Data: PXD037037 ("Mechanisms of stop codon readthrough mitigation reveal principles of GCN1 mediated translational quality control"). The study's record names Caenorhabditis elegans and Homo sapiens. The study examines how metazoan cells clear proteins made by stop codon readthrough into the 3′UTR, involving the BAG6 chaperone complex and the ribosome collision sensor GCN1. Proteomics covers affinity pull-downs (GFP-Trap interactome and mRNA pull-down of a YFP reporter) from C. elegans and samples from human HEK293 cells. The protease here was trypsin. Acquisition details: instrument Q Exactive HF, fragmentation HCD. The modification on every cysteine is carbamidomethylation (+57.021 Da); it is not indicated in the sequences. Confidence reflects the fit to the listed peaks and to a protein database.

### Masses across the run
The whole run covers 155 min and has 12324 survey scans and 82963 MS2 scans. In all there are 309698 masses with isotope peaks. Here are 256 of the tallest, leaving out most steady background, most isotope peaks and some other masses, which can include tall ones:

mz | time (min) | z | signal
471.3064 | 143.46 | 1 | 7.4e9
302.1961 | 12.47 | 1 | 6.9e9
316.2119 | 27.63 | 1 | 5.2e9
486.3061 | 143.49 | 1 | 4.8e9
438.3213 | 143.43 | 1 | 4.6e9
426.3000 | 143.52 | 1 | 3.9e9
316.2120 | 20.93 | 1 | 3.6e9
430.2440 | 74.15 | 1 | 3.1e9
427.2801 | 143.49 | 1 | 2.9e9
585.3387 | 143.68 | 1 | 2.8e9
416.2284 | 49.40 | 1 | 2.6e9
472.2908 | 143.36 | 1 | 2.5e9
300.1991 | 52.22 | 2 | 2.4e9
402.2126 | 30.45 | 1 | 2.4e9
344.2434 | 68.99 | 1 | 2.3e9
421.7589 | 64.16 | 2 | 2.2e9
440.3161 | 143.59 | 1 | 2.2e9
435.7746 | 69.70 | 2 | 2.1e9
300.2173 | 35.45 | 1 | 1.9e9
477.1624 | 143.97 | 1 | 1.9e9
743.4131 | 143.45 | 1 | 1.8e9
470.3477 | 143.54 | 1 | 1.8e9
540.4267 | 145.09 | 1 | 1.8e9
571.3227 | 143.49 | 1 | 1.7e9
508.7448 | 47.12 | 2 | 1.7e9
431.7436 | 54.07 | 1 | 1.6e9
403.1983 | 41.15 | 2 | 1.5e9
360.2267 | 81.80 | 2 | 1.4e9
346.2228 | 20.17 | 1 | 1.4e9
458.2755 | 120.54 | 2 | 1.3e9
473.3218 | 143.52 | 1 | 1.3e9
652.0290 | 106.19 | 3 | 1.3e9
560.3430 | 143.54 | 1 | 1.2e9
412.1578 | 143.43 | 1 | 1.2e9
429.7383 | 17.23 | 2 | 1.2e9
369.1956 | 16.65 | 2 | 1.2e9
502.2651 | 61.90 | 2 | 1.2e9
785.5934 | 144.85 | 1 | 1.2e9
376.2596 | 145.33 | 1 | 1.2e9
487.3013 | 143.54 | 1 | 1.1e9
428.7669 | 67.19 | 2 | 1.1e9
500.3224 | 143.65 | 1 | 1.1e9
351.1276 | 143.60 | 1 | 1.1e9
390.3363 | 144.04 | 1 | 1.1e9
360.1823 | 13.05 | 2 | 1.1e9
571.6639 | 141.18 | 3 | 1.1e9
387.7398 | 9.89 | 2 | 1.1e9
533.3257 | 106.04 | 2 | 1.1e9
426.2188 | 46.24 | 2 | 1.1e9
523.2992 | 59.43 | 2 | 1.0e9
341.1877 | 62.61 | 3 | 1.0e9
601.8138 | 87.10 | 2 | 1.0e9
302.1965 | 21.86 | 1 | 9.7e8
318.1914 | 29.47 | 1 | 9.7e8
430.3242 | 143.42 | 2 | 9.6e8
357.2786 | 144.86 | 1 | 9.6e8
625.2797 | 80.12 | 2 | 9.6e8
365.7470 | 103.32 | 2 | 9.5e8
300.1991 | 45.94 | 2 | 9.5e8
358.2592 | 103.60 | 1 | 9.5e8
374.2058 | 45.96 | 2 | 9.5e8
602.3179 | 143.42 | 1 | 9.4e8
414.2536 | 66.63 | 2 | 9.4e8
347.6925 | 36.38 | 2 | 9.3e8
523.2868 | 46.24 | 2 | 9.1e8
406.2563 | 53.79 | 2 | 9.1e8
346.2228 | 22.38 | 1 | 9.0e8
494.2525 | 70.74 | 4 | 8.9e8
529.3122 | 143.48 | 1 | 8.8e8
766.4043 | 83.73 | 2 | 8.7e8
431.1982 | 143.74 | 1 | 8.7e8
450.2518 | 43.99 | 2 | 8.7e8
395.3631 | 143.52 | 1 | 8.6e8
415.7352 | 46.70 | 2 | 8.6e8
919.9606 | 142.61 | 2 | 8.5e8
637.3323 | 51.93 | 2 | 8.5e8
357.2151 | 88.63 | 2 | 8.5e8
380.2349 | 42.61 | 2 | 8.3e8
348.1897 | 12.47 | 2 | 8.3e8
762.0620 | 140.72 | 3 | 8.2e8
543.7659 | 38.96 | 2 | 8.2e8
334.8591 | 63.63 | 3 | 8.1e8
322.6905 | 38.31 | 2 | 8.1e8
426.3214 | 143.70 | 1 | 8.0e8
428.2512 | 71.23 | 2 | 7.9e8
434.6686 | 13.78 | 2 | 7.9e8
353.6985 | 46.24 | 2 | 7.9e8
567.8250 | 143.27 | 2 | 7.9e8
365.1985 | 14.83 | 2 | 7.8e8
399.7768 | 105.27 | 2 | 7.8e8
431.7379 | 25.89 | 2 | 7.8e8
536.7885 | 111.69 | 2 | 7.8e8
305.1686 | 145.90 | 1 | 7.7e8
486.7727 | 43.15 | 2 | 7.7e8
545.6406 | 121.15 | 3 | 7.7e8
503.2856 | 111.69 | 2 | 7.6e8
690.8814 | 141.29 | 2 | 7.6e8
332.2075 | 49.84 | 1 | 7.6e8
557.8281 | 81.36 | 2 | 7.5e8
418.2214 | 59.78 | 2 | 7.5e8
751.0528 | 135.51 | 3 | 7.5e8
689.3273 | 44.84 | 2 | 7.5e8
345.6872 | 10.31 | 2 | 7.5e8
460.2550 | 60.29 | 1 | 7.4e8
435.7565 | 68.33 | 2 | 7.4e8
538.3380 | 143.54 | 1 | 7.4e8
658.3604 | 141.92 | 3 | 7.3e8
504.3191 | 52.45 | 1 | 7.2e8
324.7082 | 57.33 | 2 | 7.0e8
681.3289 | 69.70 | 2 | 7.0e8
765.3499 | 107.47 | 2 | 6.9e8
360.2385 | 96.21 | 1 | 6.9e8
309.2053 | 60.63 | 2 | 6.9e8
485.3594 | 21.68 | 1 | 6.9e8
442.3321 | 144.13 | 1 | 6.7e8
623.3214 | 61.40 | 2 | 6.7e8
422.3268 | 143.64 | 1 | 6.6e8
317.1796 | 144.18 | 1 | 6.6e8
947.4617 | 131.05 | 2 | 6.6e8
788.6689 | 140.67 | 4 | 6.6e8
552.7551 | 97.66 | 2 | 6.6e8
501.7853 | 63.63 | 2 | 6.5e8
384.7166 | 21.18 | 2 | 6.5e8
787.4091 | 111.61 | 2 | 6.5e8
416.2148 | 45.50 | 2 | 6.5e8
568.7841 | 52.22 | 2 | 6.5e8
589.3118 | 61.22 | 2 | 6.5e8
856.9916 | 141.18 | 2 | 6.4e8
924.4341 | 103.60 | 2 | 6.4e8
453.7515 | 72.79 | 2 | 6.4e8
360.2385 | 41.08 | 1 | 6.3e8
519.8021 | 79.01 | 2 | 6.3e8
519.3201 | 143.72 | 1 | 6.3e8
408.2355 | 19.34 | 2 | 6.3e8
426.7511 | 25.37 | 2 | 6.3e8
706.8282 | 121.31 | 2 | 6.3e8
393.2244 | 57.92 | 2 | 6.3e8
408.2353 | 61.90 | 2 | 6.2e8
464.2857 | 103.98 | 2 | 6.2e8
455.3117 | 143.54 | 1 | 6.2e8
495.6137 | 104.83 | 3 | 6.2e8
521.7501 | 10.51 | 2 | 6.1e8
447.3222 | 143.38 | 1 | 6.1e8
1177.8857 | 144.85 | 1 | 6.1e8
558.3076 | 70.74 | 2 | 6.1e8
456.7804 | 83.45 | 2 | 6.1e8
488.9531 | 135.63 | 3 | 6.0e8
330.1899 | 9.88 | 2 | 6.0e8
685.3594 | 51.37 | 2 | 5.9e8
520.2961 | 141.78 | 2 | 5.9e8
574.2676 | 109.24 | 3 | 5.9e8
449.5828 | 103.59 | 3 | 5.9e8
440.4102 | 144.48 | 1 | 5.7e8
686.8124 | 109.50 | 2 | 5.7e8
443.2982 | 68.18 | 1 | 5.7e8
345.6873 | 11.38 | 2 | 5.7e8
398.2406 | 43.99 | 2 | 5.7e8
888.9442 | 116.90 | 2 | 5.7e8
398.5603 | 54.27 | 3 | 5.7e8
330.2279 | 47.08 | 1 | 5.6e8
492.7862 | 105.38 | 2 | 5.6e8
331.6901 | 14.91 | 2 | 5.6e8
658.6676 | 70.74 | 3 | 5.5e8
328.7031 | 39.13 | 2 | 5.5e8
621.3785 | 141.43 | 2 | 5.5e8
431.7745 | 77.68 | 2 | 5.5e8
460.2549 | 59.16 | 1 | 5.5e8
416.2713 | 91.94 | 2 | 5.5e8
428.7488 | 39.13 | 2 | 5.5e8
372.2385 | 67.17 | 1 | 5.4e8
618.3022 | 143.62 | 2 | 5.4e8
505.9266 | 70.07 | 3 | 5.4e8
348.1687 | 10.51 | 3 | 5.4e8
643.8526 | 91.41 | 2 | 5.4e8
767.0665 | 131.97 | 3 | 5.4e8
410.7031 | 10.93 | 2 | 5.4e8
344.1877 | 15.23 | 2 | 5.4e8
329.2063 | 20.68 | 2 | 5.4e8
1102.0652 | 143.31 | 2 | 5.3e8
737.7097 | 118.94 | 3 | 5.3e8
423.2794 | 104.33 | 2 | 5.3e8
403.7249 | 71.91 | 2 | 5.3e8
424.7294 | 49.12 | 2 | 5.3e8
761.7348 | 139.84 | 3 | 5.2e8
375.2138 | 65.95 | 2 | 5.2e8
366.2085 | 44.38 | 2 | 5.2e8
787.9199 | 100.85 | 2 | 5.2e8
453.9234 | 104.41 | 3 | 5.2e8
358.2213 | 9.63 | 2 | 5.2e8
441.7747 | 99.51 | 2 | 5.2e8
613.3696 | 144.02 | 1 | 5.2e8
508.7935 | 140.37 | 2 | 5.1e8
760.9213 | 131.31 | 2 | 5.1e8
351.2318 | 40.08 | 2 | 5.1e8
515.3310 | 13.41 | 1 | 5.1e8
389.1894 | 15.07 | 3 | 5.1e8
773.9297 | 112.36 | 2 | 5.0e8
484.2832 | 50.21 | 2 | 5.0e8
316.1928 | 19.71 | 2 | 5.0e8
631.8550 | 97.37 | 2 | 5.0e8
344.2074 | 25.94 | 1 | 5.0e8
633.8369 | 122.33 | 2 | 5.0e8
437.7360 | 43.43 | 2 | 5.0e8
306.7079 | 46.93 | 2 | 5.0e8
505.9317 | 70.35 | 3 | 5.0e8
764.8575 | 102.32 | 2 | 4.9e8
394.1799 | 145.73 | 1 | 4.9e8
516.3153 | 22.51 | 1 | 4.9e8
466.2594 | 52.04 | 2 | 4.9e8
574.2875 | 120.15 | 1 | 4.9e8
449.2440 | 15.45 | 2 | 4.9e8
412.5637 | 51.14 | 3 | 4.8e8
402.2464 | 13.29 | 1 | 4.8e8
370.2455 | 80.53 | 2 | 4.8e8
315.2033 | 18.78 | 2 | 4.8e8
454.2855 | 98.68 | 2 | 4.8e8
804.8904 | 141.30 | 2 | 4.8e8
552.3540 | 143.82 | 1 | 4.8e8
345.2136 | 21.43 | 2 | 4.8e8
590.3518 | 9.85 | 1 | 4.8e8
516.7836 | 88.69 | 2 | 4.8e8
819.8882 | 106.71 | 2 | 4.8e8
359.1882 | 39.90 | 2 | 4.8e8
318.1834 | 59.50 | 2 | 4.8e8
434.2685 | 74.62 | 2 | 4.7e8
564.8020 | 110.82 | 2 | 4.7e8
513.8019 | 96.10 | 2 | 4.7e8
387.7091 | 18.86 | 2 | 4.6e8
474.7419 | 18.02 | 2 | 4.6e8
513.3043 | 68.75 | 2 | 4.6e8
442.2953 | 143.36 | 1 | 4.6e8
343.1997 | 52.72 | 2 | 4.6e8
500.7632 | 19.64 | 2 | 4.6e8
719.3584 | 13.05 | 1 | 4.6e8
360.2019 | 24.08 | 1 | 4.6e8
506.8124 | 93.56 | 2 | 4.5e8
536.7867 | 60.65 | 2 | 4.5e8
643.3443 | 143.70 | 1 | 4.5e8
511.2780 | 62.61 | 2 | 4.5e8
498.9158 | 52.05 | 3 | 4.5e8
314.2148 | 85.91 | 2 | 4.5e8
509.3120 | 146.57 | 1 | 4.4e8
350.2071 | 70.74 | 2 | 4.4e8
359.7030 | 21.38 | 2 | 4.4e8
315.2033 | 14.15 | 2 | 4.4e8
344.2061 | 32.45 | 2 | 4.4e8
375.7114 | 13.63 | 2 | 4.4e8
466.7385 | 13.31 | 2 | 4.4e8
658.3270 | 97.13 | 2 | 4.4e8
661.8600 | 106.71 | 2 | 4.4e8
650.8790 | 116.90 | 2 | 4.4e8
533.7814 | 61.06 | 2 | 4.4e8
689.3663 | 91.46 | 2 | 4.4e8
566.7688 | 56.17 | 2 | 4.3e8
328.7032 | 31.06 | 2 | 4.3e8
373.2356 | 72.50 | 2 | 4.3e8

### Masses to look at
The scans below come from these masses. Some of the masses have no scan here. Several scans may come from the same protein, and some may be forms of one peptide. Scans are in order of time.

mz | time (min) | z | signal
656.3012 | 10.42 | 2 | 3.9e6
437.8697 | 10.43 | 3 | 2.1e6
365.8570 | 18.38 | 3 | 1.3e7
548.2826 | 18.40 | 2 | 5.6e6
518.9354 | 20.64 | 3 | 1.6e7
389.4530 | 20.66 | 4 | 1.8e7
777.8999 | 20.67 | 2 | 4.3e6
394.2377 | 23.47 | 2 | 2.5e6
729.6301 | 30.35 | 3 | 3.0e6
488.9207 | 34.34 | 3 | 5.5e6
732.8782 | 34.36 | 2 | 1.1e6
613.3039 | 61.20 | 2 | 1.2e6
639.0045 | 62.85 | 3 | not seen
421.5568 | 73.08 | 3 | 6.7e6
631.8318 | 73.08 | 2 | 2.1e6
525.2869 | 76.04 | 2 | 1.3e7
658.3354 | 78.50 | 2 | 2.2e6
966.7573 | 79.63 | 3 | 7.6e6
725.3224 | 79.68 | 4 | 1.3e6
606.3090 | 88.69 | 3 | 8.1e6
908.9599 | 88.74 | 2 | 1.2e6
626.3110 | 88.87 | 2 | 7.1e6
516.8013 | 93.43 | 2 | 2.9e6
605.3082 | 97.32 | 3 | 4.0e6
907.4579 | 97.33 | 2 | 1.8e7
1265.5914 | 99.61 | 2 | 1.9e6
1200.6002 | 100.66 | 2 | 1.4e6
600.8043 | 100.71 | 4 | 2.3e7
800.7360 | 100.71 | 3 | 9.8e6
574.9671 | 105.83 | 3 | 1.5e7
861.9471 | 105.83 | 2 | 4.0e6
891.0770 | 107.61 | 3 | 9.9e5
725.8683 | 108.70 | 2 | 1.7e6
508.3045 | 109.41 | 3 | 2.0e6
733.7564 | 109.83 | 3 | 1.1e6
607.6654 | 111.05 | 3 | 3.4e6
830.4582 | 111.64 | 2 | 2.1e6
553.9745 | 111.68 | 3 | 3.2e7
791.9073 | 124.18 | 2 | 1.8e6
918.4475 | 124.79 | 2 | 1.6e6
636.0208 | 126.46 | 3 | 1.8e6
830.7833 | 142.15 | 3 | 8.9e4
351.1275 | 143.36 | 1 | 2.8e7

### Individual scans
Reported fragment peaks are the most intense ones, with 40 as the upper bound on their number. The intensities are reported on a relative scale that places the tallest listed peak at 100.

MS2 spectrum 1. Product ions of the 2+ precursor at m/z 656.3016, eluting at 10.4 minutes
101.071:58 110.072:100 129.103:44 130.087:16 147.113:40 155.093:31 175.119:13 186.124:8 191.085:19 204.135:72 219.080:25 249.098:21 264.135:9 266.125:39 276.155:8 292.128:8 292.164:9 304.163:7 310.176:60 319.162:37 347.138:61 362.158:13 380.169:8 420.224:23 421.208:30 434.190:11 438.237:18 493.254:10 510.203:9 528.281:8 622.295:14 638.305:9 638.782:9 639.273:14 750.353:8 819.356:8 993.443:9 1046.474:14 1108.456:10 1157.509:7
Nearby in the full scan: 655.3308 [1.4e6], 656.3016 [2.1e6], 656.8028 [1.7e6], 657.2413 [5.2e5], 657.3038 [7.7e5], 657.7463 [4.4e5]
Matches:
- HQNLEQQDN[Deamidated]GK (confidence 99%)
Annotation: 110.072 Imm-H, 204.135 y2, 101.071 Imm-Q, 129.103 y1-H2O, 147.113 y1, 266.125 b2, 319.162 y3, 249.098 b2-NH3, 130.087 y1-NH3, 622.295 b5, 1046.474 y9, 362.158 b3-H2O, 434.190 y4, 493.254 b4, 993.443 b8, 380.169 b3, 186.124 y2-H2O, 750.353 b6, 819.356 y7, 1157.509 y10-NH3

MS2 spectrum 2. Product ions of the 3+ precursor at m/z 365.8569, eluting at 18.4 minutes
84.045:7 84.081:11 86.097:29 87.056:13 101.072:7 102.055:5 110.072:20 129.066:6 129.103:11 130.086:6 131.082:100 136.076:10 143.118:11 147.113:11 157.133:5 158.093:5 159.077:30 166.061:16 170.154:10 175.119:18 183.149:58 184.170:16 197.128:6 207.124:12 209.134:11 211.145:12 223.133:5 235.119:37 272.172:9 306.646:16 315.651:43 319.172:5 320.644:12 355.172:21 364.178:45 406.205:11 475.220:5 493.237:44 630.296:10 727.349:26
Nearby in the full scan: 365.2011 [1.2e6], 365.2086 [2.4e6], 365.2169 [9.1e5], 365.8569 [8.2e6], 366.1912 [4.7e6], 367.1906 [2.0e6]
Matches:
- SAPIPHSSSGR (confidence 99%)
Annotation: 131.082 a2, 183.149 internal-PI-CO, 364.178 y7^2, 493.237 y5, 315.651 y6^2, 235.119 internal-PH, 159.077 b2, 86.097 Imm-L/I, 727.349 y7, 355.172 y7-H2O^2, 110.072 Imm-H, 175.119 y1, 306.646 y6-H2O^2, 211.145 internal-PI, 207.124 internal-PH-CO, 406.205 y4, 630.296 y6, 319.172 y3, 158.093 y1-NH3

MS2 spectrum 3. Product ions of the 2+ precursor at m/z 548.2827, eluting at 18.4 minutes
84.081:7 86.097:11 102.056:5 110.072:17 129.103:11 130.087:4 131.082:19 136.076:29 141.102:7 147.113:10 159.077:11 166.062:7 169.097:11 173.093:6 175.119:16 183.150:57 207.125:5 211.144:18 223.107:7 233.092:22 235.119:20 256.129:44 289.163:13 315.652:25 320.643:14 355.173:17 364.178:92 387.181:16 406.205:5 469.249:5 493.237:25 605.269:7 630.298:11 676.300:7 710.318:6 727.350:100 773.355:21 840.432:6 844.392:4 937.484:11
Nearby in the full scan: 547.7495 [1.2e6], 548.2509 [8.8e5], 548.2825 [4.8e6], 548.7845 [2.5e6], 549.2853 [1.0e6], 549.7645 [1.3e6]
The same neutral mass as scan 2, at another charge and at about the same time. Shared peaks include scan 2's b2, y1, y4, y5, y6, y6^2, y7 and y7^2.
Matches:
- SAPIPHSSSGR (confidence 99%)
Annotation: 727.350 y7, 364.178 y7^2, 183.150 internal-PI-CO, 256.129 b3, 315.652 y6^2, 493.237 y5, 235.119 internal-PH, 131.082 a2, 211.144 internal-PI, 355.173 y7-H2O^2, 110.072 Imm-H, 175.119 y1, 937.484 y9, 159.077 b2, 169.097 internal-AP, 86.097 Imm-L/I, 630.298 y6, 141.102 internal-AP-CO, 840.432 y8, 710.318 y7-NH3, 469.249 y9^2, 406.205 y4, 207.125 internal-PH-CO

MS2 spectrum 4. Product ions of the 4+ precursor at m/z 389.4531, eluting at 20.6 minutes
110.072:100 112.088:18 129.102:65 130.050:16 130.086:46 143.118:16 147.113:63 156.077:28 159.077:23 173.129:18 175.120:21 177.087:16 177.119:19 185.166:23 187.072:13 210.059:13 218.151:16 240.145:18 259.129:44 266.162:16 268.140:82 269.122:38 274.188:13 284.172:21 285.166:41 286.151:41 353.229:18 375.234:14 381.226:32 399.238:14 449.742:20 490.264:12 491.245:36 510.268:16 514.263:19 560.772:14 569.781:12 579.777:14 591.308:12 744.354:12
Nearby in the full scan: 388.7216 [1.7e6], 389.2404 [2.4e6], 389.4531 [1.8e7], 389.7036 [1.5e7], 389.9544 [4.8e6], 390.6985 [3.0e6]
Matches:
- ERIEESREELHK (confidence 99%)
Annotation: 110.072 Imm-H, 268.140 b2-H2O, 129.102 y1-H2O, 147.113 y1, 130.086 y1-NH3, 286.151 b2, 269.122 b2-NH3, 381.226 b3-H2O, 284.172 y2, 449.742 y7^2, 514.263 y8^2, 112.088 Imm-R-NH3, 266.162 y2-H2O, 510.268 b4-H2O, 399.238 b3, 579.777 b9^2, 744.354 b6, 569.781 y9-H2O^2

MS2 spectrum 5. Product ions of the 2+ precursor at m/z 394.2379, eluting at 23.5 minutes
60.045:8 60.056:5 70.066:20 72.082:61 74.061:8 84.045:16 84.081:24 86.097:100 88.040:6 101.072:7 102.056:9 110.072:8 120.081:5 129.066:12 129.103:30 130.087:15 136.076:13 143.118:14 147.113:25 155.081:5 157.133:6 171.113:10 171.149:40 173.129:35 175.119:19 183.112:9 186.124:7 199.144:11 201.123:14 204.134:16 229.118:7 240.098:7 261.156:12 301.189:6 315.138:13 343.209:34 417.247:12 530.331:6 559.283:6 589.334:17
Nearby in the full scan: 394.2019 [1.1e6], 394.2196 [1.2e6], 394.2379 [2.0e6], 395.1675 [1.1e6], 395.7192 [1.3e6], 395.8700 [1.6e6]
Matches:
- VVASGLNK (confidence 40%)
Annotation: 86.097 Imm-L/I, 72.082 Imm-V, 171.149 a2, 129.103 y1-H2O, 147.113 y1, 84.081 Imm-K-NH3, 589.334 y6, 130.087 y1-NH3, 143.118 internal-VA-CO, 261.156 y2, 199.144 b2, 171.113 internal-VA, 60.045 Imm-S

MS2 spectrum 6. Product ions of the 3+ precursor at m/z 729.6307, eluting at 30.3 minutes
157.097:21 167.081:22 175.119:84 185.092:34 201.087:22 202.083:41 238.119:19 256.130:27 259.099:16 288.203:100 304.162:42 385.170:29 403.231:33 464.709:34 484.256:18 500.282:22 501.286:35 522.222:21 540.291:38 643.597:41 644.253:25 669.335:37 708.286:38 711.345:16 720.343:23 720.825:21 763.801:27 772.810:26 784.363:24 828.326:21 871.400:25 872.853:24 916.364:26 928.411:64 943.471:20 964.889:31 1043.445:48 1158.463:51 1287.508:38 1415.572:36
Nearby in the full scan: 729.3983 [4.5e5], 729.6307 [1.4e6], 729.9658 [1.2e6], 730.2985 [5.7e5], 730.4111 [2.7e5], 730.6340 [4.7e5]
Matches:
- GSNPSAEEGAEDDGSDEHVER (confidence 99%)
Annotation: 175.119 y1, 928.411 y8, 1158.463 y10, 1043.445 y9, 304.162 y2, 643.597 y18^3, 202.083 internal-SN, 1287.508 y11, 708.286 y13^2, 540.291 y4, 669.335 y5, 1415.572 y13, 185.092 internal-PS, 464.709 y8^2, 403.231 y3, 964.889 y18^2, 385.170 internal-PSAE, 256.130 internal-PSA, 763.801 y14-H2O^2, 772.810 y14^2, 916.364 y17^2, 871.400 y7, 644.253 y11^2, 784.363 y6, 872.853 y16^2, 167.081 internal-PS-H2O, 201.087 internal-AE, 522.222 y9^2, 157.097 internal-PS-CO, 828.326 y15-H2O^2, 238.119 internal-PSA-H2O

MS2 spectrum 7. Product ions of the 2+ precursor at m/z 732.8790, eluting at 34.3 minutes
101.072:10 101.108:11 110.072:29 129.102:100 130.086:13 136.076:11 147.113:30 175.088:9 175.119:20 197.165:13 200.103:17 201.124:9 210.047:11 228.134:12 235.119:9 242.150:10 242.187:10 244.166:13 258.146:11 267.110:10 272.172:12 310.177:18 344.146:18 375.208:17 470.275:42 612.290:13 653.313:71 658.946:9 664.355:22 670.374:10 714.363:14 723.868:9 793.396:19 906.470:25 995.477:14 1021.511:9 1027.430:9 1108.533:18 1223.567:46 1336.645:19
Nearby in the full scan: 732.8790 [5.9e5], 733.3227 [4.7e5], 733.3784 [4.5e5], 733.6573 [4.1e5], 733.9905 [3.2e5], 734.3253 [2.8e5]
Matches:
- KIDSDIEGHPTPR (confidence 99%)
Annotation: 1223.567 y11, 470.275 y4, 110.072 Imm-H, 906.470 y8, 664.355 y6, 175.119 y1, 1336.645 y12, 793.396 y7, 1108.533 y10, 995.477 b9, 612.290 y11^2, 272.172 y2, 101.108 a1, 242.187 b2, 1021.511 y9, 723.868 precursor-H2O^2, 235.119 internal-HP

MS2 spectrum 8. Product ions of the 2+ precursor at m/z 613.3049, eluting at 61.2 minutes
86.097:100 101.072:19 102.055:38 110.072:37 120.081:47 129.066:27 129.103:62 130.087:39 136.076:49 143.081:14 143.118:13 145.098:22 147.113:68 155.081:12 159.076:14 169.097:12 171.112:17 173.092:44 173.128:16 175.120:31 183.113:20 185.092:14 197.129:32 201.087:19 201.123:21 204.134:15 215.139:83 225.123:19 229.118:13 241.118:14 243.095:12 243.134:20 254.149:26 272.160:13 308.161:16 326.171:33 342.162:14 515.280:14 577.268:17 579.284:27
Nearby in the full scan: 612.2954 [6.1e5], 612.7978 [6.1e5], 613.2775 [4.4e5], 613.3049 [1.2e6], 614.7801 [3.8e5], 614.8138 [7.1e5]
Matches: no reliable match

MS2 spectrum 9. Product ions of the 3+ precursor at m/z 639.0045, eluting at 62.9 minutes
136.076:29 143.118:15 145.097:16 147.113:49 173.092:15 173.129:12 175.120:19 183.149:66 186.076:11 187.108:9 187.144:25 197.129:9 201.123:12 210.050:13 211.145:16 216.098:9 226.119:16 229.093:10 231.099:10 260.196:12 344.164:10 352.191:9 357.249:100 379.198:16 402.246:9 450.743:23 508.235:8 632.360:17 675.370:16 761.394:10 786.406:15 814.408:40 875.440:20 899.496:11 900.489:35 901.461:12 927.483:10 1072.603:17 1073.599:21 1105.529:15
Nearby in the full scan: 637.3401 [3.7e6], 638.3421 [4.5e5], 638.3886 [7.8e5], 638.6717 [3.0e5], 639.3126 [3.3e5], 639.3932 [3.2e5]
Matches: unassigned

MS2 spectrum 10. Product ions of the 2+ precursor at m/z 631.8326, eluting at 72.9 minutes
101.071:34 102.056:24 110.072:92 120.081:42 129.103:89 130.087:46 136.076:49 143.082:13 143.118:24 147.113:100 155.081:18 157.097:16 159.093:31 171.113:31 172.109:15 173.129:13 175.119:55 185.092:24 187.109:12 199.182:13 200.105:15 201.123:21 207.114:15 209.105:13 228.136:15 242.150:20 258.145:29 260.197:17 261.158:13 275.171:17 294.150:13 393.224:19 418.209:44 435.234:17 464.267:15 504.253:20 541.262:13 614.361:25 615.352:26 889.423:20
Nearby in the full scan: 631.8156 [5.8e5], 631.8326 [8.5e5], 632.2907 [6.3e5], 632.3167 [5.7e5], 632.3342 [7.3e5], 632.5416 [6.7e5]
Matches:
- AAIHAYFDVQK (confidence 99%)
Annotation: 147.113 y1, 110.072 Imm-H, 129.103 y1-H2O, 136.076 Imm-Y, 130.087 y1-NH3, 120.081 Imm-F, 101.071 Imm-Q, 258.145 y2-NH3, 504.253 y8^2, 889.423 b8, 393.224 b4, 275.171 y2, 464.267 b5, 228.136 internal-VQ, 209.105 internal-HA, 143.082 b2

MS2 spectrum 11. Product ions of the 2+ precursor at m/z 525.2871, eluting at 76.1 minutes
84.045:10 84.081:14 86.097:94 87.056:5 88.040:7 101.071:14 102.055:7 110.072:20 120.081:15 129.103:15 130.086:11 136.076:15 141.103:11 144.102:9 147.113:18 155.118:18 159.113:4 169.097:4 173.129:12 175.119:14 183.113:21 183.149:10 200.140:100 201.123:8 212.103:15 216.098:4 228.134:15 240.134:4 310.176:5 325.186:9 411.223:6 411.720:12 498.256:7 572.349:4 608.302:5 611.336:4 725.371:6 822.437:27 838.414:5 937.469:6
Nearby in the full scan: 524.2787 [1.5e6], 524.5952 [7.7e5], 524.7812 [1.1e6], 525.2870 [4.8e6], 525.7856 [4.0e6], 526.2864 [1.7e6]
Matches:
- NIPNLSTYK (confidence 99%)
Annotation: 200.140 a2, 86.097 Imm-L/I, 822.437 y7, 183.113 internal-LS-H2O, 147.113 y1, 228.134 b2, 136.076 Imm-Y, 212.103 internal-PN, 129.103 y1-H2O, 84.081 Imm-K-NH3, 173.129 internal-LS-CO, 411.720 y7^2, 130.086 y1-NH3, 325.186 b3, 201.123 internal-LS, 498.256 y4, 411.223 y3, 87.056 a1, 310.176 y2, 611.336 y5

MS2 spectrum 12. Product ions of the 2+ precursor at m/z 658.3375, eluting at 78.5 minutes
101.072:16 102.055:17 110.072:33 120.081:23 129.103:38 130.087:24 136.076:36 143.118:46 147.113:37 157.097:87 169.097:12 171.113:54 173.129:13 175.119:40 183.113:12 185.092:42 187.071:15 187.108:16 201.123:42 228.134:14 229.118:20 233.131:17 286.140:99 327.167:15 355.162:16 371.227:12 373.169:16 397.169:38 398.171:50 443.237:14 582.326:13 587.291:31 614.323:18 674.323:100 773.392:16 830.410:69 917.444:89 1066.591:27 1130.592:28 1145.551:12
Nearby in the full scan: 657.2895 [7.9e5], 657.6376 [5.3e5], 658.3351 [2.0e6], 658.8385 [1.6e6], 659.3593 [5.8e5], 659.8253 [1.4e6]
Matches:
- GLDLSGVSGSGPGGR (confidence 99%)
Annotation: 674.323 y8, 286.140 b3, 917.444 y11, 157.097 internal-GV, 830.410 y10, 171.113 b2, 143.118 a2, 201.123 internal-LS, 175.119 y1, 129.103 internal-GV-CO, 587.291 y7, 229.118 internal-LD, 373.169 internal-DLSG, 773.392 y9, 187.108 internal-VS, 443.237 y5, 173.129 internal-LS-CO, 183.113 internal-LS-H2O, 169.097 internal-VS-H2O, 1145.551 y13

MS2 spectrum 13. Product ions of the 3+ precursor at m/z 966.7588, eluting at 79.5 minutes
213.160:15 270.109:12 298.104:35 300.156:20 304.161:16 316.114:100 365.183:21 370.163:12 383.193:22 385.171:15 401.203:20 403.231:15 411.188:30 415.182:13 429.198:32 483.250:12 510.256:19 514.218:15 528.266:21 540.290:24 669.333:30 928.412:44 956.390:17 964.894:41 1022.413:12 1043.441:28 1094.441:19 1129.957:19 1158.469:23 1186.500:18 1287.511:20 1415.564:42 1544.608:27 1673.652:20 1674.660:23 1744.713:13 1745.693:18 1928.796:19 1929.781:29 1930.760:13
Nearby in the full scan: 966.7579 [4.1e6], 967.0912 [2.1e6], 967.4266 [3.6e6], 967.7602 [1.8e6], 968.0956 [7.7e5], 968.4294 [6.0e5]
Against scan 6, this peptide measures about 711.38 Da heavier. Recurring here: scan 6's y4, y5, y8, y9, y10, y11, y13 and y18^2.
Matches:
- EGEIVLAGSNPSAEEGAEDDGSDEHVER (confidence 99%)
Annotation: 316.114 b3, 928.412 y8, 1415.564 y13, 964.894 y18^2, 298.104 b3-H2O, 429.198 b4, 669.333 y5, 411.188 b4-H2O, 1043.441 y9, 1544.608 y14, 540.290 y4, 1158.469 y10, 1674.660 y15 13C, 528.266 b5, 401.203 a4, 1287.511 y11, 300.156 internal-GEI, 1673.652 y15, 510.256 b5-H2O, 304.161 y2, 213.160 internal-IV, 514.218 internal-PSAEE, 385.171 internal-PSAE, 403.231 y3

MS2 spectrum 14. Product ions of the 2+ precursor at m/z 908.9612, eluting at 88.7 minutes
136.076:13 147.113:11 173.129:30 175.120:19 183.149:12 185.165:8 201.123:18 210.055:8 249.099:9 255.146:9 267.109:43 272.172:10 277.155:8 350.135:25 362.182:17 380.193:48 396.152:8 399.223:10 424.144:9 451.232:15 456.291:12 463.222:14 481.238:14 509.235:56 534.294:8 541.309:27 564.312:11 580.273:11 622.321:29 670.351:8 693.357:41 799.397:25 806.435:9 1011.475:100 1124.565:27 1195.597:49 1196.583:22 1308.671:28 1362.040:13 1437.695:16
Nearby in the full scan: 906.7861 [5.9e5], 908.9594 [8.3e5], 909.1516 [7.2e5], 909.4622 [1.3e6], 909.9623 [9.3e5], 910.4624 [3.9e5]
Matches:
- LEHEIALPDEEPTAPR (confidence 99%)
Annotation: 1011.475 y9, 509.235 b4, 1195.597 y11, 380.193 b3, 267.109 internal-EH, 693.357 b6, 622.321 b5, 1308.671 y12, 1124.565 y10, 541.309 y5, 799.397 y7, 175.120 y1, 362.182 b3-H2O, 451.232 internal-HEIA, 481.238 a4, 272.172 y2, 806.435 b7, 255.146 y2-NH3, 249.099 internal-EH-H2O, 396.152 internal-EHE, 670.351 y6

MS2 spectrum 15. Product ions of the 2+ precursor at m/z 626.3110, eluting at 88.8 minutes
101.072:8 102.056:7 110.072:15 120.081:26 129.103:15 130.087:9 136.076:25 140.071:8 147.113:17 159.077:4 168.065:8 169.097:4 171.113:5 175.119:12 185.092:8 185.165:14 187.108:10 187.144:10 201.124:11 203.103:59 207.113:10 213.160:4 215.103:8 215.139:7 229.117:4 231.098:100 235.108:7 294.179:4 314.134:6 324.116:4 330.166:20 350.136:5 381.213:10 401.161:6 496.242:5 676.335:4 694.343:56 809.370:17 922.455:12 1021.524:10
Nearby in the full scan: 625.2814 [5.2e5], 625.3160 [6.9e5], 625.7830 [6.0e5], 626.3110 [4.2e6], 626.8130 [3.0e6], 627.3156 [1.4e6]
Matches:
- TEVIDPTDSFK (confidence 99%)
Annotation: 231.098 b2, 203.103 a2, 694.343 y6, 120.081 Imm-F, 330.166 b3, 809.370 y7, 147.113 y1, 129.103 y1-H2O, 185.165 internal-VI-CO, 922.455 y8, 201.124 internal-EV-CO, 1021.524 y9, 381.213 y3, 207.113 internal-SF-CO, 130.087 y1-NH3, 235.108 internal-SF, 102.056 Imm-E, 314.134 internal-DPT, 350.136 internal-DSF, 496.242 y4, 294.179 y2, 229.117 internal-EV, 213.160 internal-VI, 676.335 y6-H2O

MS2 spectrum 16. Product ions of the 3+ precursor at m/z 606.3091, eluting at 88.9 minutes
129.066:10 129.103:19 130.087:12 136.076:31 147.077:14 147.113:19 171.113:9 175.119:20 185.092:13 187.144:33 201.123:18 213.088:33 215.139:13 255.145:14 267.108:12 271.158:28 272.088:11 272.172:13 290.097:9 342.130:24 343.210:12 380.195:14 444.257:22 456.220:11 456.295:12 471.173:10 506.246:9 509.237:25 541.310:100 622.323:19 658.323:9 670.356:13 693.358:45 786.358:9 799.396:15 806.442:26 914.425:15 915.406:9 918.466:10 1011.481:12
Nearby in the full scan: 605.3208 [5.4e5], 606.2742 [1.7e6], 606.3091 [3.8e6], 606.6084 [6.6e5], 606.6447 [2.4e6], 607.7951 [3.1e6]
Same neutral mass as scan 14, at another charge and at about the same time. Recurring here: that scan's b6, b7, y1, y2, y5, y6, y7 and y9.
Matches:
- LEHEIALPDEEPTAPR (confidence 99%)
Annotation: 541.310 y5, 693.358 b6, 213.088 internal-PD, 271.158 y5^2, 806.442 b7, 509.237 b4, 342.130 internal-PDE, 444.257 y4, 175.119 y1, 622.323 b5, 914.425 y8, 799.396 y7, 255.145 y2-NH3, 380.195 b3, 272.172 y2, 215.139 a2, 185.092 internal-PD-CO, 670.356 y6, 1011.481 y9, 343.210 y3, 267.108 internal-EH, 471.173 internal-PDEE, 506.246 y9^2

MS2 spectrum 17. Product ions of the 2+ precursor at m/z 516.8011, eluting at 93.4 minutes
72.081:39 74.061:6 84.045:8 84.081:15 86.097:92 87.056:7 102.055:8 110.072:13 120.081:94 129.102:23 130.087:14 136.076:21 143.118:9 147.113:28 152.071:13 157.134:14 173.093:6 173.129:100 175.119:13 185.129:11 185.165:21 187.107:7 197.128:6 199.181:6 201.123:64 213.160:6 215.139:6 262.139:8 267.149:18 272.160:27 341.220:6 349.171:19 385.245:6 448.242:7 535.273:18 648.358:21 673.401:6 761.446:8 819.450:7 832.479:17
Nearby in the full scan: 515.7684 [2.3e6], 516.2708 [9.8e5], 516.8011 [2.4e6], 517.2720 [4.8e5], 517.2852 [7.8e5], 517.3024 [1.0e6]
Matches:
- SLAIISVSDK (confidence 99%)
Annotation: 173.129 a2, 86.097 Imm-L/I, 201.123 b2, 72.081 Imm-V, 147.113 y1, 272.160 b3, 129.102 y1-H2O, 648.358 y6, 349.171 y3, 535.273 y5, 832.479 y8, 84.081 Imm-K-NH3, 130.087 y1-NH3, 157.134 internal-LA-CO, 185.129 internal-LA, 761.446 y7, 262.139 y2, 448.242 y4, 187.107 internal-SV, 385.245 b4

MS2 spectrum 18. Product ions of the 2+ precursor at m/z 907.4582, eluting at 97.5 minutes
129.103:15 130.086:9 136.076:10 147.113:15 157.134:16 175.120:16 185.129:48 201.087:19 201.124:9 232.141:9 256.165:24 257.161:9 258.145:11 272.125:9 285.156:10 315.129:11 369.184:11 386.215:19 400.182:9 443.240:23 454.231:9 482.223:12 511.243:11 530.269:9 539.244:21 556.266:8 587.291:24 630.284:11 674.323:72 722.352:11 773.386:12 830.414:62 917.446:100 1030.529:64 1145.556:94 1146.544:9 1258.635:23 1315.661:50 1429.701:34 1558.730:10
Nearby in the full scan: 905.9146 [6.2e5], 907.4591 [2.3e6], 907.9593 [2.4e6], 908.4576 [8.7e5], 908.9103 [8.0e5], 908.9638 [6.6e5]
Relative to scan 12, this peptide measures about 498.24 Da heavier. The peaks in common include scan 12's y1, y5, y7, y8, y9, y10, y11 and y13.
Matches:
- LAAENGLDLSGVSGSGPGGR (confidence 99%)
Annotation: 917.446 y11, 1145.556 y13, 674.323 y8, 1030.529 y12, 830.414 y10, 1315.661 y15, 185.129 b2, 1429.701 y16, 256.165 b3, 587.291 y7, 443.240 y5, 1258.635 y14, 539.244 b6-NH3, 201.087 internal-AE, 386.215 y4, 157.134 a2, 175.120 y1, 773.386 y9, 482.223 b5-NH3, 258.145 internal-LSG, 315.129 internal-AEN, 369.184 y4-NH3, 285.156 internal-NGL, 272.125 internal-AAE, 201.124 internal-LS, 232.141 y2, 400.182 internal-NGLD, 530.269 y6

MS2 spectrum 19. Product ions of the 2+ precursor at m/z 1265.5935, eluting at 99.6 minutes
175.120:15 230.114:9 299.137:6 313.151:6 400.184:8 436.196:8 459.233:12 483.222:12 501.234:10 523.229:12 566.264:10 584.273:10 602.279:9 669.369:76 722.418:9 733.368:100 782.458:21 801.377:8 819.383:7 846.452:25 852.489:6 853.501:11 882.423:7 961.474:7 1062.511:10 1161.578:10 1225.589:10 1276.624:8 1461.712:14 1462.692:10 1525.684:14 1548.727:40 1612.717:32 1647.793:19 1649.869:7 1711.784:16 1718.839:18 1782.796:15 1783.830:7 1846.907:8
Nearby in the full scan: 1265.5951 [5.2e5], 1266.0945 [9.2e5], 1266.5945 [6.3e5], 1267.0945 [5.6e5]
Matches:
- GATSTTTQAVSGQDYTDIPLSNM[Oxidation]R (confidence 99%)
Annotation: 733.368 y6, 669.369 y6-CH4SO, 1548.727 y14-CH4SO, 1612.717 y14, 846.452 y7, 1647.793 y15-CH4SO, 1718.839 y16-CH4SO, 1711.784 y15, 175.120 y1, 1525.684 y13, 523.229 y4, 459.233 y4-CH4SO, 1062.511 b12, 501.234 b6-H2O, 1225.589 y10, 230.114 b3, 602.279 b7-H2O, 801.377 b9-H2O, 1276.624 y11-CH4SO, 436.196 y3, 400.184 b5-H2O, 819.383 b9, 961.474 y8, 299.137 b4-H2O

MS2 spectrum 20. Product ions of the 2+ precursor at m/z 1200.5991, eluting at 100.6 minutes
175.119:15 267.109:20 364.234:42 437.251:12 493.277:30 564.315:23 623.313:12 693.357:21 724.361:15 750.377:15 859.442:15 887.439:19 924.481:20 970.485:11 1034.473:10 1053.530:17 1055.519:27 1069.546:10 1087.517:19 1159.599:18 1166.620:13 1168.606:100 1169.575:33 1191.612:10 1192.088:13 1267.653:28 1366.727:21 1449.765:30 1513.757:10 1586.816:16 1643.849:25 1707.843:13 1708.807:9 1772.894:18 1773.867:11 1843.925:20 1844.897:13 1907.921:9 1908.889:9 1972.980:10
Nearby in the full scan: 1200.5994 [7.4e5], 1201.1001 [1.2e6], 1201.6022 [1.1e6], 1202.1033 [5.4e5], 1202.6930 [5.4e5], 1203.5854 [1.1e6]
Matches:
- ILHEAEGHM[Oxidation]VTLETVTGEVYR (confidence 99%)
Annotation: 1168.606 precursor-CH4SO^2, 364.234 b3, 1449.765 y13-CH4SO, 493.277 b4, 1267.653 y11, 1055.519 y19-CH4SO^2, 1643.849 y15-CH4SO, 564.315 b5, 693.357 b6, 1366.727 y12, 924.481 y8, 267.109 internal-HE, 1843.925 y17-CH4SO, 1087.517 y19^2, 887.439 b8, 1772.894 y16-CH4SO, 1053.530 y9, 1586.816 y14-CH4SO, 175.119 y1, 750.377 b7, 724.361 y6, 859.442 a8, 1192.088 precursor-NH3^2, 1707.843 y15, 437.251 y3, 623.313 y5, 1034.473 b9, 1069.546 b10-CH4SO, 1513.757 y13, 1907.921 y17

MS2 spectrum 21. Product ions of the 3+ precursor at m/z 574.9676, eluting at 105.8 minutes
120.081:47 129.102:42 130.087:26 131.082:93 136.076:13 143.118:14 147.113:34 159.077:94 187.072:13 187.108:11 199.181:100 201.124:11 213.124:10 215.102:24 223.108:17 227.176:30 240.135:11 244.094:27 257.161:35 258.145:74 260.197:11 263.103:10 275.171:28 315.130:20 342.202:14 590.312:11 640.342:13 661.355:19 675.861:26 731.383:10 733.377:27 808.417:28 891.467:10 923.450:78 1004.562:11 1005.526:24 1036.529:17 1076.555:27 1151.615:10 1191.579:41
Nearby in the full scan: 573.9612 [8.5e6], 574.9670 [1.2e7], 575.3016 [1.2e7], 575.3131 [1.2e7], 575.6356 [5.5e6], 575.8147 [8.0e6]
Matches:
- SAVDAGAFIRPTFDQK (confidence 99%)
Annotation: 159.077 b2, 131.082 a2, 258.145 b3, 120.081 Imm-F, 129.102 y1-H2O, 257.161 y2-H2O, 147.113 y1, 275.171 y2, 733.377 y13^2, 244.094 internal-DQ, 130.087 y1-NH3, 675.861 y12^2, 215.102 internal-VD, 315.130 internal-DAGA, 187.072 internal-DA, 640.342 y11^2, 187.108 internal-VD-CO, 1004.562 y8, 240.135 b3-H2O, 1151.615 y9, 891.467 y7, 263.103 internal-FD
Likely also present: LLDFANSEIK [z=2] - 227.176 b2, 260.197 y2, 342.202 b3, 590.312 y5, 661.355 y6, 808.417 y7, 923.450 y8, 1036.529 y9

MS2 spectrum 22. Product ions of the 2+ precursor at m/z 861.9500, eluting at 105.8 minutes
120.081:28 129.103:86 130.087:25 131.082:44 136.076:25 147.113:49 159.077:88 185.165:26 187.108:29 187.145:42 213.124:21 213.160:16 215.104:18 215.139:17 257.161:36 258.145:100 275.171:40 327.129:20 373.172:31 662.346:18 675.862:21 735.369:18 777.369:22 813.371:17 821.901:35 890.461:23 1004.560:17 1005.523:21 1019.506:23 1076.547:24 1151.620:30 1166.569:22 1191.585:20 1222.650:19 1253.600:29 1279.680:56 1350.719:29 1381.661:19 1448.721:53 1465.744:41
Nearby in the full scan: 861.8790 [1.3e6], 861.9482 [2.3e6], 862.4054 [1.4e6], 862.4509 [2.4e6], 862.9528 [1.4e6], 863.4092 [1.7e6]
The same neutral mass as scan 21, in a different charge state and at about the same time. Recurring here: scan 21's b2, b3, y1, y2, y8, y9 and y12^2.
Matches:
- SAVDAGAFIRPTFDQK (confidence 99%)
Annotation: 258.145 b3, 159.077 b2, 129.103 y1-H2O, 1279.680 y11, 1448.721 b14, 147.113 y1, 131.082 a2, 1465.744 y13, 275.171 y2, 257.161 y2-H2O, 373.172 b4, 1151.620 y9, 187.108 internal-VD-CO, 1350.719 y12, 120.081 Imm-F, 130.087 y1-NH3, 675.862 y12^2, 1222.650 y10, 735.369 y6, 215.104 internal-VD, 1004.560 y8
Likely also present: TLQQSFEIDETVASR [z=2] - 215.139 b2, 662.346 y6, 777.369 y7, 890.461 y8, 1019.506 y9, 1166.569 y10, 1253.600 y11, 1381.661 y12

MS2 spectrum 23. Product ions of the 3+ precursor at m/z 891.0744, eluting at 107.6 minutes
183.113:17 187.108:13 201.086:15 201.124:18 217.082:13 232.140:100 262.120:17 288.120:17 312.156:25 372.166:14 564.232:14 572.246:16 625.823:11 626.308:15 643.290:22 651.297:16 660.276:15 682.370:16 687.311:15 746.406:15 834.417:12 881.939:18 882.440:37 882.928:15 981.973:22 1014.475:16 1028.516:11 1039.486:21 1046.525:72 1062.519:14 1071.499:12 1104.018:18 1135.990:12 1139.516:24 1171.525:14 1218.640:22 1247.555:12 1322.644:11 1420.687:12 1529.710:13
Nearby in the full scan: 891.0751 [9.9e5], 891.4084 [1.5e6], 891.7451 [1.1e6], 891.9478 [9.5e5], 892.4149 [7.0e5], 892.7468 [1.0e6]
Matches:
- LSEAEDNM[Oxidation]NCQLAETVVTFRDGR (confidence 90%)
Annotation: 232.140 y2, 312.156 b3-H2O, 1039.486 y18-CH4SO^2, 1104.018 y19-CH4SO^2, 201.124 b2, 183.113 b2-H2O, 288.120 internal-SEA, 682.370 y12^2, 746.406 y13^2, 1171.525 y20^2, 1071.499 y18^2, 1135.990 y19^2, 625.823 y11^2

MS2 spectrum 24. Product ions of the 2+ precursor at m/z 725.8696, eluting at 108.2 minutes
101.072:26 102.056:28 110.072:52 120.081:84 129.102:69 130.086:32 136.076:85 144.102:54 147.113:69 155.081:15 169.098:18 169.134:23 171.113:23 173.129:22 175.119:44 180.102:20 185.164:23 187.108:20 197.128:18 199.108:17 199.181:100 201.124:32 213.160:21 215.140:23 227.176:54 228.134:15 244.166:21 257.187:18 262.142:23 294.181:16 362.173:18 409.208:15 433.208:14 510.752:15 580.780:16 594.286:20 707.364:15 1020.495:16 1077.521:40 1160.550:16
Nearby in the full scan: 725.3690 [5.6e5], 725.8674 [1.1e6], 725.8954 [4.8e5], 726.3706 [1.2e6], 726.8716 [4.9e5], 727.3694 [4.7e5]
Matches:
- IIM[Oxidation]GPTDLNAFDK (confidence 99%)
Annotation: 199.181 a2, 120.081 Imm-F, 129.102 y1-H2O, 147.113 y1, 227.176 b2, 1077.521 y10, 130.086 y1-NH3, 262.142 y2, 594.286 y5, 1020.495 y9, 707.364 y6, 409.208 y3, 510.752 y9^2

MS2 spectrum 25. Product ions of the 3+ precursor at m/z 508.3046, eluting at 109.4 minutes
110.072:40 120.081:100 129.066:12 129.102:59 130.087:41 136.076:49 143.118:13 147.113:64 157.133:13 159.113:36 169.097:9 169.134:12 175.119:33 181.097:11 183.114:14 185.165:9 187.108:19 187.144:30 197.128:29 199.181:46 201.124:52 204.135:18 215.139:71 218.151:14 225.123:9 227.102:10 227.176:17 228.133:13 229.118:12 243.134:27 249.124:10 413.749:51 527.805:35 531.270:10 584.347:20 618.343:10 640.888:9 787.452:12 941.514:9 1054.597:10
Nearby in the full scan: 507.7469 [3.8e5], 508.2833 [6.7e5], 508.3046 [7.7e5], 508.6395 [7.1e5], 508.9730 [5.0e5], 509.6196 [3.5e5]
Matches:
- ELLILDARPAVNAK (confidence 99%)
Annotation: 215.139 a2, 147.113 y1, 129.102 y1-H2O, 201.124 y2-NH3, 413.749 y8^2, 130.087 y1-NH3, 527.805 y10^2, 243.134 b2, 584.347 y11^2, 218.151 y2, 1054.597 y10, 225.123 b2-H2O, 640.888 y12^2, 941.514 y9

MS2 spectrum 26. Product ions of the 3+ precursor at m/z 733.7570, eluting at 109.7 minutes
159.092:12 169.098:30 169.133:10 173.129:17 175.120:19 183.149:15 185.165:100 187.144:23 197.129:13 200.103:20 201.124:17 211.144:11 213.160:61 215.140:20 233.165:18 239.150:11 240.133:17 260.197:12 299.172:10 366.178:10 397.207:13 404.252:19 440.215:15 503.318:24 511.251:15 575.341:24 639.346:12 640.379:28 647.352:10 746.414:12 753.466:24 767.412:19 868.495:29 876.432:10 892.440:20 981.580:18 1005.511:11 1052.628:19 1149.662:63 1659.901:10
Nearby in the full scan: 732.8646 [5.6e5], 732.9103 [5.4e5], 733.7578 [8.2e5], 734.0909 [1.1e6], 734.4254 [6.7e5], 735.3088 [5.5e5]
Matches:
- LVAQKPINDAPAIDLHVGSIK (confidence 99%)
Annotation: 185.165 a2, 1149.662 y11, 213.160 b2, 169.098 internal-AP, 868.495 y8, 640.379 y6, 753.466 y7, 503.318 y5, 575.341 y11^2, 200.103 internal-AQ, 404.252 y4, 1052.628 y10, 981.580 y9, 240.133 internal-APA, 173.129 internal-SI-CO, 201.124 internal-SI, 183.149 internal-PI-CO, 440.215 internal-PIND, 511.251 internal-PINDA, 397.207 internal-PAID, 260.197 y2, 211.144 internal-PI, 366.178 internal-DLH, 1659.901 y16, 647.352 internal-PAIDLH, 299.172 internal-VAQ

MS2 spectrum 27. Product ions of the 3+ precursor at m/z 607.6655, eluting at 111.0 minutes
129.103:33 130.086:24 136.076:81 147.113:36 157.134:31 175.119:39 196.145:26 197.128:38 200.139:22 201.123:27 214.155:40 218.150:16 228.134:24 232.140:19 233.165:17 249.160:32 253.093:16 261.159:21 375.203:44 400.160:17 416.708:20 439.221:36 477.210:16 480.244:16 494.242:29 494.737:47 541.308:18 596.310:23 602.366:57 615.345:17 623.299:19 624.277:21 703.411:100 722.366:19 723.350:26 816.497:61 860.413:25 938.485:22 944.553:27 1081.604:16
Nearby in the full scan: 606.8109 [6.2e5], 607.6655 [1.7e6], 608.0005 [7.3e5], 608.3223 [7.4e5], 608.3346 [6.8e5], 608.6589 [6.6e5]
Matches:
- QIDHFVHQLTGTVIGR (confidence 99%)
Annotation: 703.411 y7, 816.497 y8, 602.366 y6, 494.737 b8-NH3^2, 214.155 a2, 175.119 y1, 439.221 b7^2, 494.242 b4, 201.123 internal-TV, 944.553 y9, 723.350 b6-NH3, 860.413 b7-NH3, 624.277 b5-NH3, 623.299 b5-H2O, 232.140 y2, 722.366 b6-H2O, 541.308 y10^2, 400.160 internal-DHF, 1081.604 y10, 253.093 internal-DH, 477.210 b4-NH3

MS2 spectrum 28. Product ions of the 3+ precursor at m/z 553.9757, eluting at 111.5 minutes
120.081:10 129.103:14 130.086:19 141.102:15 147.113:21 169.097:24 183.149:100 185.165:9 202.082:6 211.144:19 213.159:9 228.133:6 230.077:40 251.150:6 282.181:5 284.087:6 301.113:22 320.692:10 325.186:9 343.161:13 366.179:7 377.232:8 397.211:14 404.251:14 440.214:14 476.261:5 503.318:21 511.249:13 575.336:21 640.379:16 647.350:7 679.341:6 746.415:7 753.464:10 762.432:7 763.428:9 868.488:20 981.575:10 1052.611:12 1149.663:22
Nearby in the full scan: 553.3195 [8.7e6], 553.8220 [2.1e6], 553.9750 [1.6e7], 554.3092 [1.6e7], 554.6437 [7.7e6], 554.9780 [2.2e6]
Against scan 26, this peptide measures about 539.34 Da lighter. Shared peaks include scan 26's y5, y6, y7, y8, y9, y10, y11 and y11^2.
Matches:
- PINDAPAIDLHVGSIK (confidence 99%)
Annotation: 183.149 a2, 230.077 internal-ND, 169.097 internal-AP, 1149.663 y11, 301.113 internal-NDA, 503.318 y5, 575.336 y11^2, 147.113 y1, 868.488 y8, 211.144 b2, 130.086 y1-NH3, 640.379 y6, 141.102 internal-AP-CO, 129.103 y1-H2O, 440.214 b4, 404.251 y4, 397.211 internal-PAID, 511.249 b5, 343.161 internal-IND, 1052.611 y10, 753.464 y7, 320.692 y6^2, 981.575 y9, 325.186 b3, 377.232 y7^2, 647.350 internal-PAIDLH, 366.179 internal-DLH, 251.150 internal-LH, 202.082 internal-ND-CO, 679.341 b7, 228.133 internal-IN, 282.181 internal-PAI

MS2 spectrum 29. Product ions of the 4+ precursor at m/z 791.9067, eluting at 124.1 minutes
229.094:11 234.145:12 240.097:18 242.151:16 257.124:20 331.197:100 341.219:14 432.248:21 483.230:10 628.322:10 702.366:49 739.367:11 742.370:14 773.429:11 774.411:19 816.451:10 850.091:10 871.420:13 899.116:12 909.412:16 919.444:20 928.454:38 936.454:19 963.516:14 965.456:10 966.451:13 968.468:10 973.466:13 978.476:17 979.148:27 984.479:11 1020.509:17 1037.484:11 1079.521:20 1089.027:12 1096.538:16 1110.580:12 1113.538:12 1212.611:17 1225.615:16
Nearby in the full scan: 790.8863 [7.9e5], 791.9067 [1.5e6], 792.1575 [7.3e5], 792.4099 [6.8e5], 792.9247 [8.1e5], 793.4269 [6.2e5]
Matches:
- VIQQFGNLSHAIPSHGHQVELEFYTPSK selected as M+1 (confidence 95%)
Annotation: 331.197 y3, 928.454 y16^2, 432.248 y4, 919.444 y16-H2O^2, 257.124 internal-QQ, 1212.611 y10, 1020.509 y18^2, 242.151 internal-IQ, 1096.538 y9-NH3, 341.219 b3, 742.370 y6, 871.420 y7, 234.145 y2, 1113.538 y9, 899.116 y24^3, 1089.027 y19^2, 984.479 y26^3, 739.367 y12^2, 850.091 y23^3

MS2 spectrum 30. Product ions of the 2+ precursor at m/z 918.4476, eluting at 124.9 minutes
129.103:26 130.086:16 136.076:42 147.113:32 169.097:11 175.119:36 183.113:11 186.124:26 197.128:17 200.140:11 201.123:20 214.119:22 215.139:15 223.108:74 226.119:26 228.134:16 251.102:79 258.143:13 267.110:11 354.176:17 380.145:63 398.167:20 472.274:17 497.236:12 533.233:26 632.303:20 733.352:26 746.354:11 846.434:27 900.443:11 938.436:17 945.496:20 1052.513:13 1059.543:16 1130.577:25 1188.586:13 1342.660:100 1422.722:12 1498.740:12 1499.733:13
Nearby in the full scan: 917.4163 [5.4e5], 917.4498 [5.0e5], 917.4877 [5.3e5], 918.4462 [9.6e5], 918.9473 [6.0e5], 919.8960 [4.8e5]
Matches:
- YGEQGLETLVNCPLDK (confidence 90%)
Annotation: 136.076 Imm-Y, 147.113 y1, 129.103 y1-H2O, 632.303 y5, 472.274 y4, 130.086 y1-NH3, 1059.543 y9, 1188.586 y10

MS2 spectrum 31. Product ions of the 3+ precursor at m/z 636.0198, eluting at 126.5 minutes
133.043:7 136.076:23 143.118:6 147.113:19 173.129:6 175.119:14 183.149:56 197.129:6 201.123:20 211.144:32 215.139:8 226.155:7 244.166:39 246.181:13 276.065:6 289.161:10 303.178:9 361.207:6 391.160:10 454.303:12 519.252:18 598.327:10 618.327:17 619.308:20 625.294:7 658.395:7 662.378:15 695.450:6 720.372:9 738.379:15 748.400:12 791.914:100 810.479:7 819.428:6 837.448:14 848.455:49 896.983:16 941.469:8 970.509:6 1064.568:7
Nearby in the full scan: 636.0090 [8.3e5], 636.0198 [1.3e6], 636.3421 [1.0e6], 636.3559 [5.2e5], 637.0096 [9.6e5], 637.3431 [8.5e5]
Matches:
- LPISGDLLRPIPDTENR (confidence 99%)
Annotation: 791.914 y14^2, 183.149 a2, 848.455 y15^2, 211.144 b2, 201.123 internal-IS, 519.252 y4, 896.983 y16^2, 662.378 y11^2, 175.119 y1, 748.400 y13^2, 289.161 y2, 598.327 y16^3, 941.469 y8, 173.129 internal-IS-CO

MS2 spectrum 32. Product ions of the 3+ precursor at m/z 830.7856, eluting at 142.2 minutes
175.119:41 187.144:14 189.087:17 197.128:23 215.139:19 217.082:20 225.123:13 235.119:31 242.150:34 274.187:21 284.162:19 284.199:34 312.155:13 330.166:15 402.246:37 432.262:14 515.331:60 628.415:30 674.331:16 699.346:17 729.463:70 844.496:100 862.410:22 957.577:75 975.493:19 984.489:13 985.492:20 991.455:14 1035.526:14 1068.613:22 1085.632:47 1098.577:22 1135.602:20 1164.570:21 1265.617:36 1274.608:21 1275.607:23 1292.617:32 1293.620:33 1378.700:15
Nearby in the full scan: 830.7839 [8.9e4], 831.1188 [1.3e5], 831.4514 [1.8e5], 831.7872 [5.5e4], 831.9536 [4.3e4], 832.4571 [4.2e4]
Matches:
- STIPHYYLTSEIQLDTLLQVR (confidence 99%)
Annotation: 844.496 y7, 957.577 y8, 729.463 y6, 515.331 y4, 1085.632 y9, 175.119 y1, 402.246 y3, 242.150 internal-IQ, 1293.620 b11 13C, 1292.617 b11, 235.119 internal-PH, 628.415 y5, 1275.607 b11-H2O 13C, 197.128 internal-TI-H2O, 1068.613 y9-NH3, 862.410 b7, 274.187 y2, 1274.608 b11-H2O, 217.082 internal-SE, 284.162 b3-H2O, 975.493 b8, 215.139 internal-TI, 699.346 b6, 189.087 b2, 674.331 internal-PHYYL, 330.166 internal-SEI, 187.144 internal-TI-CO, 312.155 internal-SEI-H2O

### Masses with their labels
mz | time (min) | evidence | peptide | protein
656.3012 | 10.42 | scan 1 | HQNLEQQDN[Deamidated]GK | usp-5
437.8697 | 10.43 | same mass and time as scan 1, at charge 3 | HQNLEQQDN[Deamidated]GK | usp-5
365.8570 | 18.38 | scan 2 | SAPIPHSSSGR | dlat-1
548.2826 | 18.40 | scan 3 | SAPIPHSSSGR | dlat-1
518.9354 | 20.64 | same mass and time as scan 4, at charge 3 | ERIEESREELHK | arf-5
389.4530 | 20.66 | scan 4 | ERIEESREELHK | arf-5
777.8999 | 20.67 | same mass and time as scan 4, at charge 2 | ERIEESREELHK | arf-5
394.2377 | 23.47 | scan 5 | VVASGLNK (only a guess) | lpd-6, if the peptide is right
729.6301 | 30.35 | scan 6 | GSNPSAEEGAEDDGSDEHVER | tct-1
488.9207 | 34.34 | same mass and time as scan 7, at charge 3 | KIDSDIEGHPTPR | tkt-1
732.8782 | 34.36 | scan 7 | KIDSDIEGHPTPR | tkt-1
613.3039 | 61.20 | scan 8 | unknown | -
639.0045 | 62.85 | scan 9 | unknown | -
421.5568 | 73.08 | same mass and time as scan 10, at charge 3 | AAIHAYFDVQK | usp-5
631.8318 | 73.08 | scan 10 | AAIHAYFDVQK | usp-5
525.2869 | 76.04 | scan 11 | NIPNLSTYK | lpd-6
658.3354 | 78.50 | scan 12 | GLDLSGVSGSGPGGR | dlat-1
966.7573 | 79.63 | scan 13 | EGEIVLAGSNPSAEEGAEDDGSDEHVER | tct-1
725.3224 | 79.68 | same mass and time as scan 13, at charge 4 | EGEIVLAGSNPSAEEGAEDDGSDEHVER | tct-1
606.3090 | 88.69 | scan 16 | LEHEIALPDEEPTAPR | usp-5
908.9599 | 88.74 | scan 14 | LEHEIALPDEEPTAPR | usp-5
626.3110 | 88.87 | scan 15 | TEVIDPTDSFK | usp-5
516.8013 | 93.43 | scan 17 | SLAIISVSDK | atic-1
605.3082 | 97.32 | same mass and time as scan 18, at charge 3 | LAAENGLDLSGVSGSGPGGR | dlat-1
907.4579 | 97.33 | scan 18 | LAAENGLDLSGVSGSGPGGR | dlat-1
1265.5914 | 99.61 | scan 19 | GATSTTTQAVSGQDYTDIPLSNM[Oxidation]R | dlat-1
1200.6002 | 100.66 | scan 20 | ILHEAEGHM[Oxidation]VTLETVTGEVYR | snr-1
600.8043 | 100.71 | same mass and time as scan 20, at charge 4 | ILHEAEGHM[Oxidation]VTLETVTGEVYR | snr-1
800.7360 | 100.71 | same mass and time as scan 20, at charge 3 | ILHEAEGHM[Oxidation]VTLETVTGEVYR | snr-1
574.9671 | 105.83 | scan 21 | SAVDAGAFIRPTFDQK | usp-5
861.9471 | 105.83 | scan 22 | SAVDAGAFIRPTFDQK | usp-5
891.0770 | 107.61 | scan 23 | LSEAEDNM[Oxidation]NCQLAETVVTFRDGR | snr-1
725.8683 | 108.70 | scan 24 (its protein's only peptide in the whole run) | IIM[Oxidation]GPTDLNAFDK | mboa-7 (rests on one peptide)
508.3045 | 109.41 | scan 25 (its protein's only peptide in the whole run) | ELLILDARPAVNAK | mtm-1 (rests on one peptide)
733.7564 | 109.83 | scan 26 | LVAQKPINDAPAIDLHVGSIK | tkt-1
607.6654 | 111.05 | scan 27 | QIDHFVHQLTGTVIGR | nhl-2
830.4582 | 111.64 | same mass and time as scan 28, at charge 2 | PINDAPAIDLHVGSIK | tkt-1
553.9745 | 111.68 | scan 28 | PINDAPAIDLHVGSIK | tkt-1
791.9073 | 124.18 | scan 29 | VIQQFGNLSHAIPSHGHQVELEFYTPSK selected as M+1 | nhl-2
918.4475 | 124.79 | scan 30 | YGEQGLETLVNCPLDK | usp-5
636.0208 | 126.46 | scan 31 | LPISGDLLRPIPDTENR | usp-5
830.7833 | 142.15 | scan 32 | STIPHYYLTSEIQLDTLLQVR | dlat-1
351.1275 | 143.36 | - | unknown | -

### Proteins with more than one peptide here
- Scans 1, 10, 14, 15, 16, 21, 22, 30 and 31: 7 peptides of Ubiquitin carboxyl-terminal hydrolase (usp-5, P91502). These scans cover residues 9-24, 166-176, 347-362, 435-445, 472-488, 495-505 and 572-587 of its 789 residues.
- Scans 2, 3, 12, 18, 19 and 32: 5 peptides of Dihydrolipoyllysine-residue acetyltransferase component of pyruvate dehydrogenase complex, mitochondrial (dlat-1, Q19749). These scans cover residues 209-219, 229-248, 261-284 and 296-316 of its 507 residues.
- Scans 6 and 13: 2 peptides of Translationally-controlled tumor protein homolog (tct-1, Q93573). These scans cover residues 39-66 of its 181 residues.
- Scans 7, 26 and 28: 3 peptides of transketolase (tkt-1, O17759). These scans cover residues 98-110 and 281-301 of its 618 residues.
- Scans 20 and 23: 2 peptides of Small nuclear ribonucleoprotein Sm D3 (snr-1, Q17348). These scans cover residues 10-30 and 33-55 of its 136 residues.
- Scans 27 and 29: 2 peptides of B box-type domain-containing protein (nhl-2, Q19818). These scans cover residues 396-423 and 425-440 of its 1032 residues.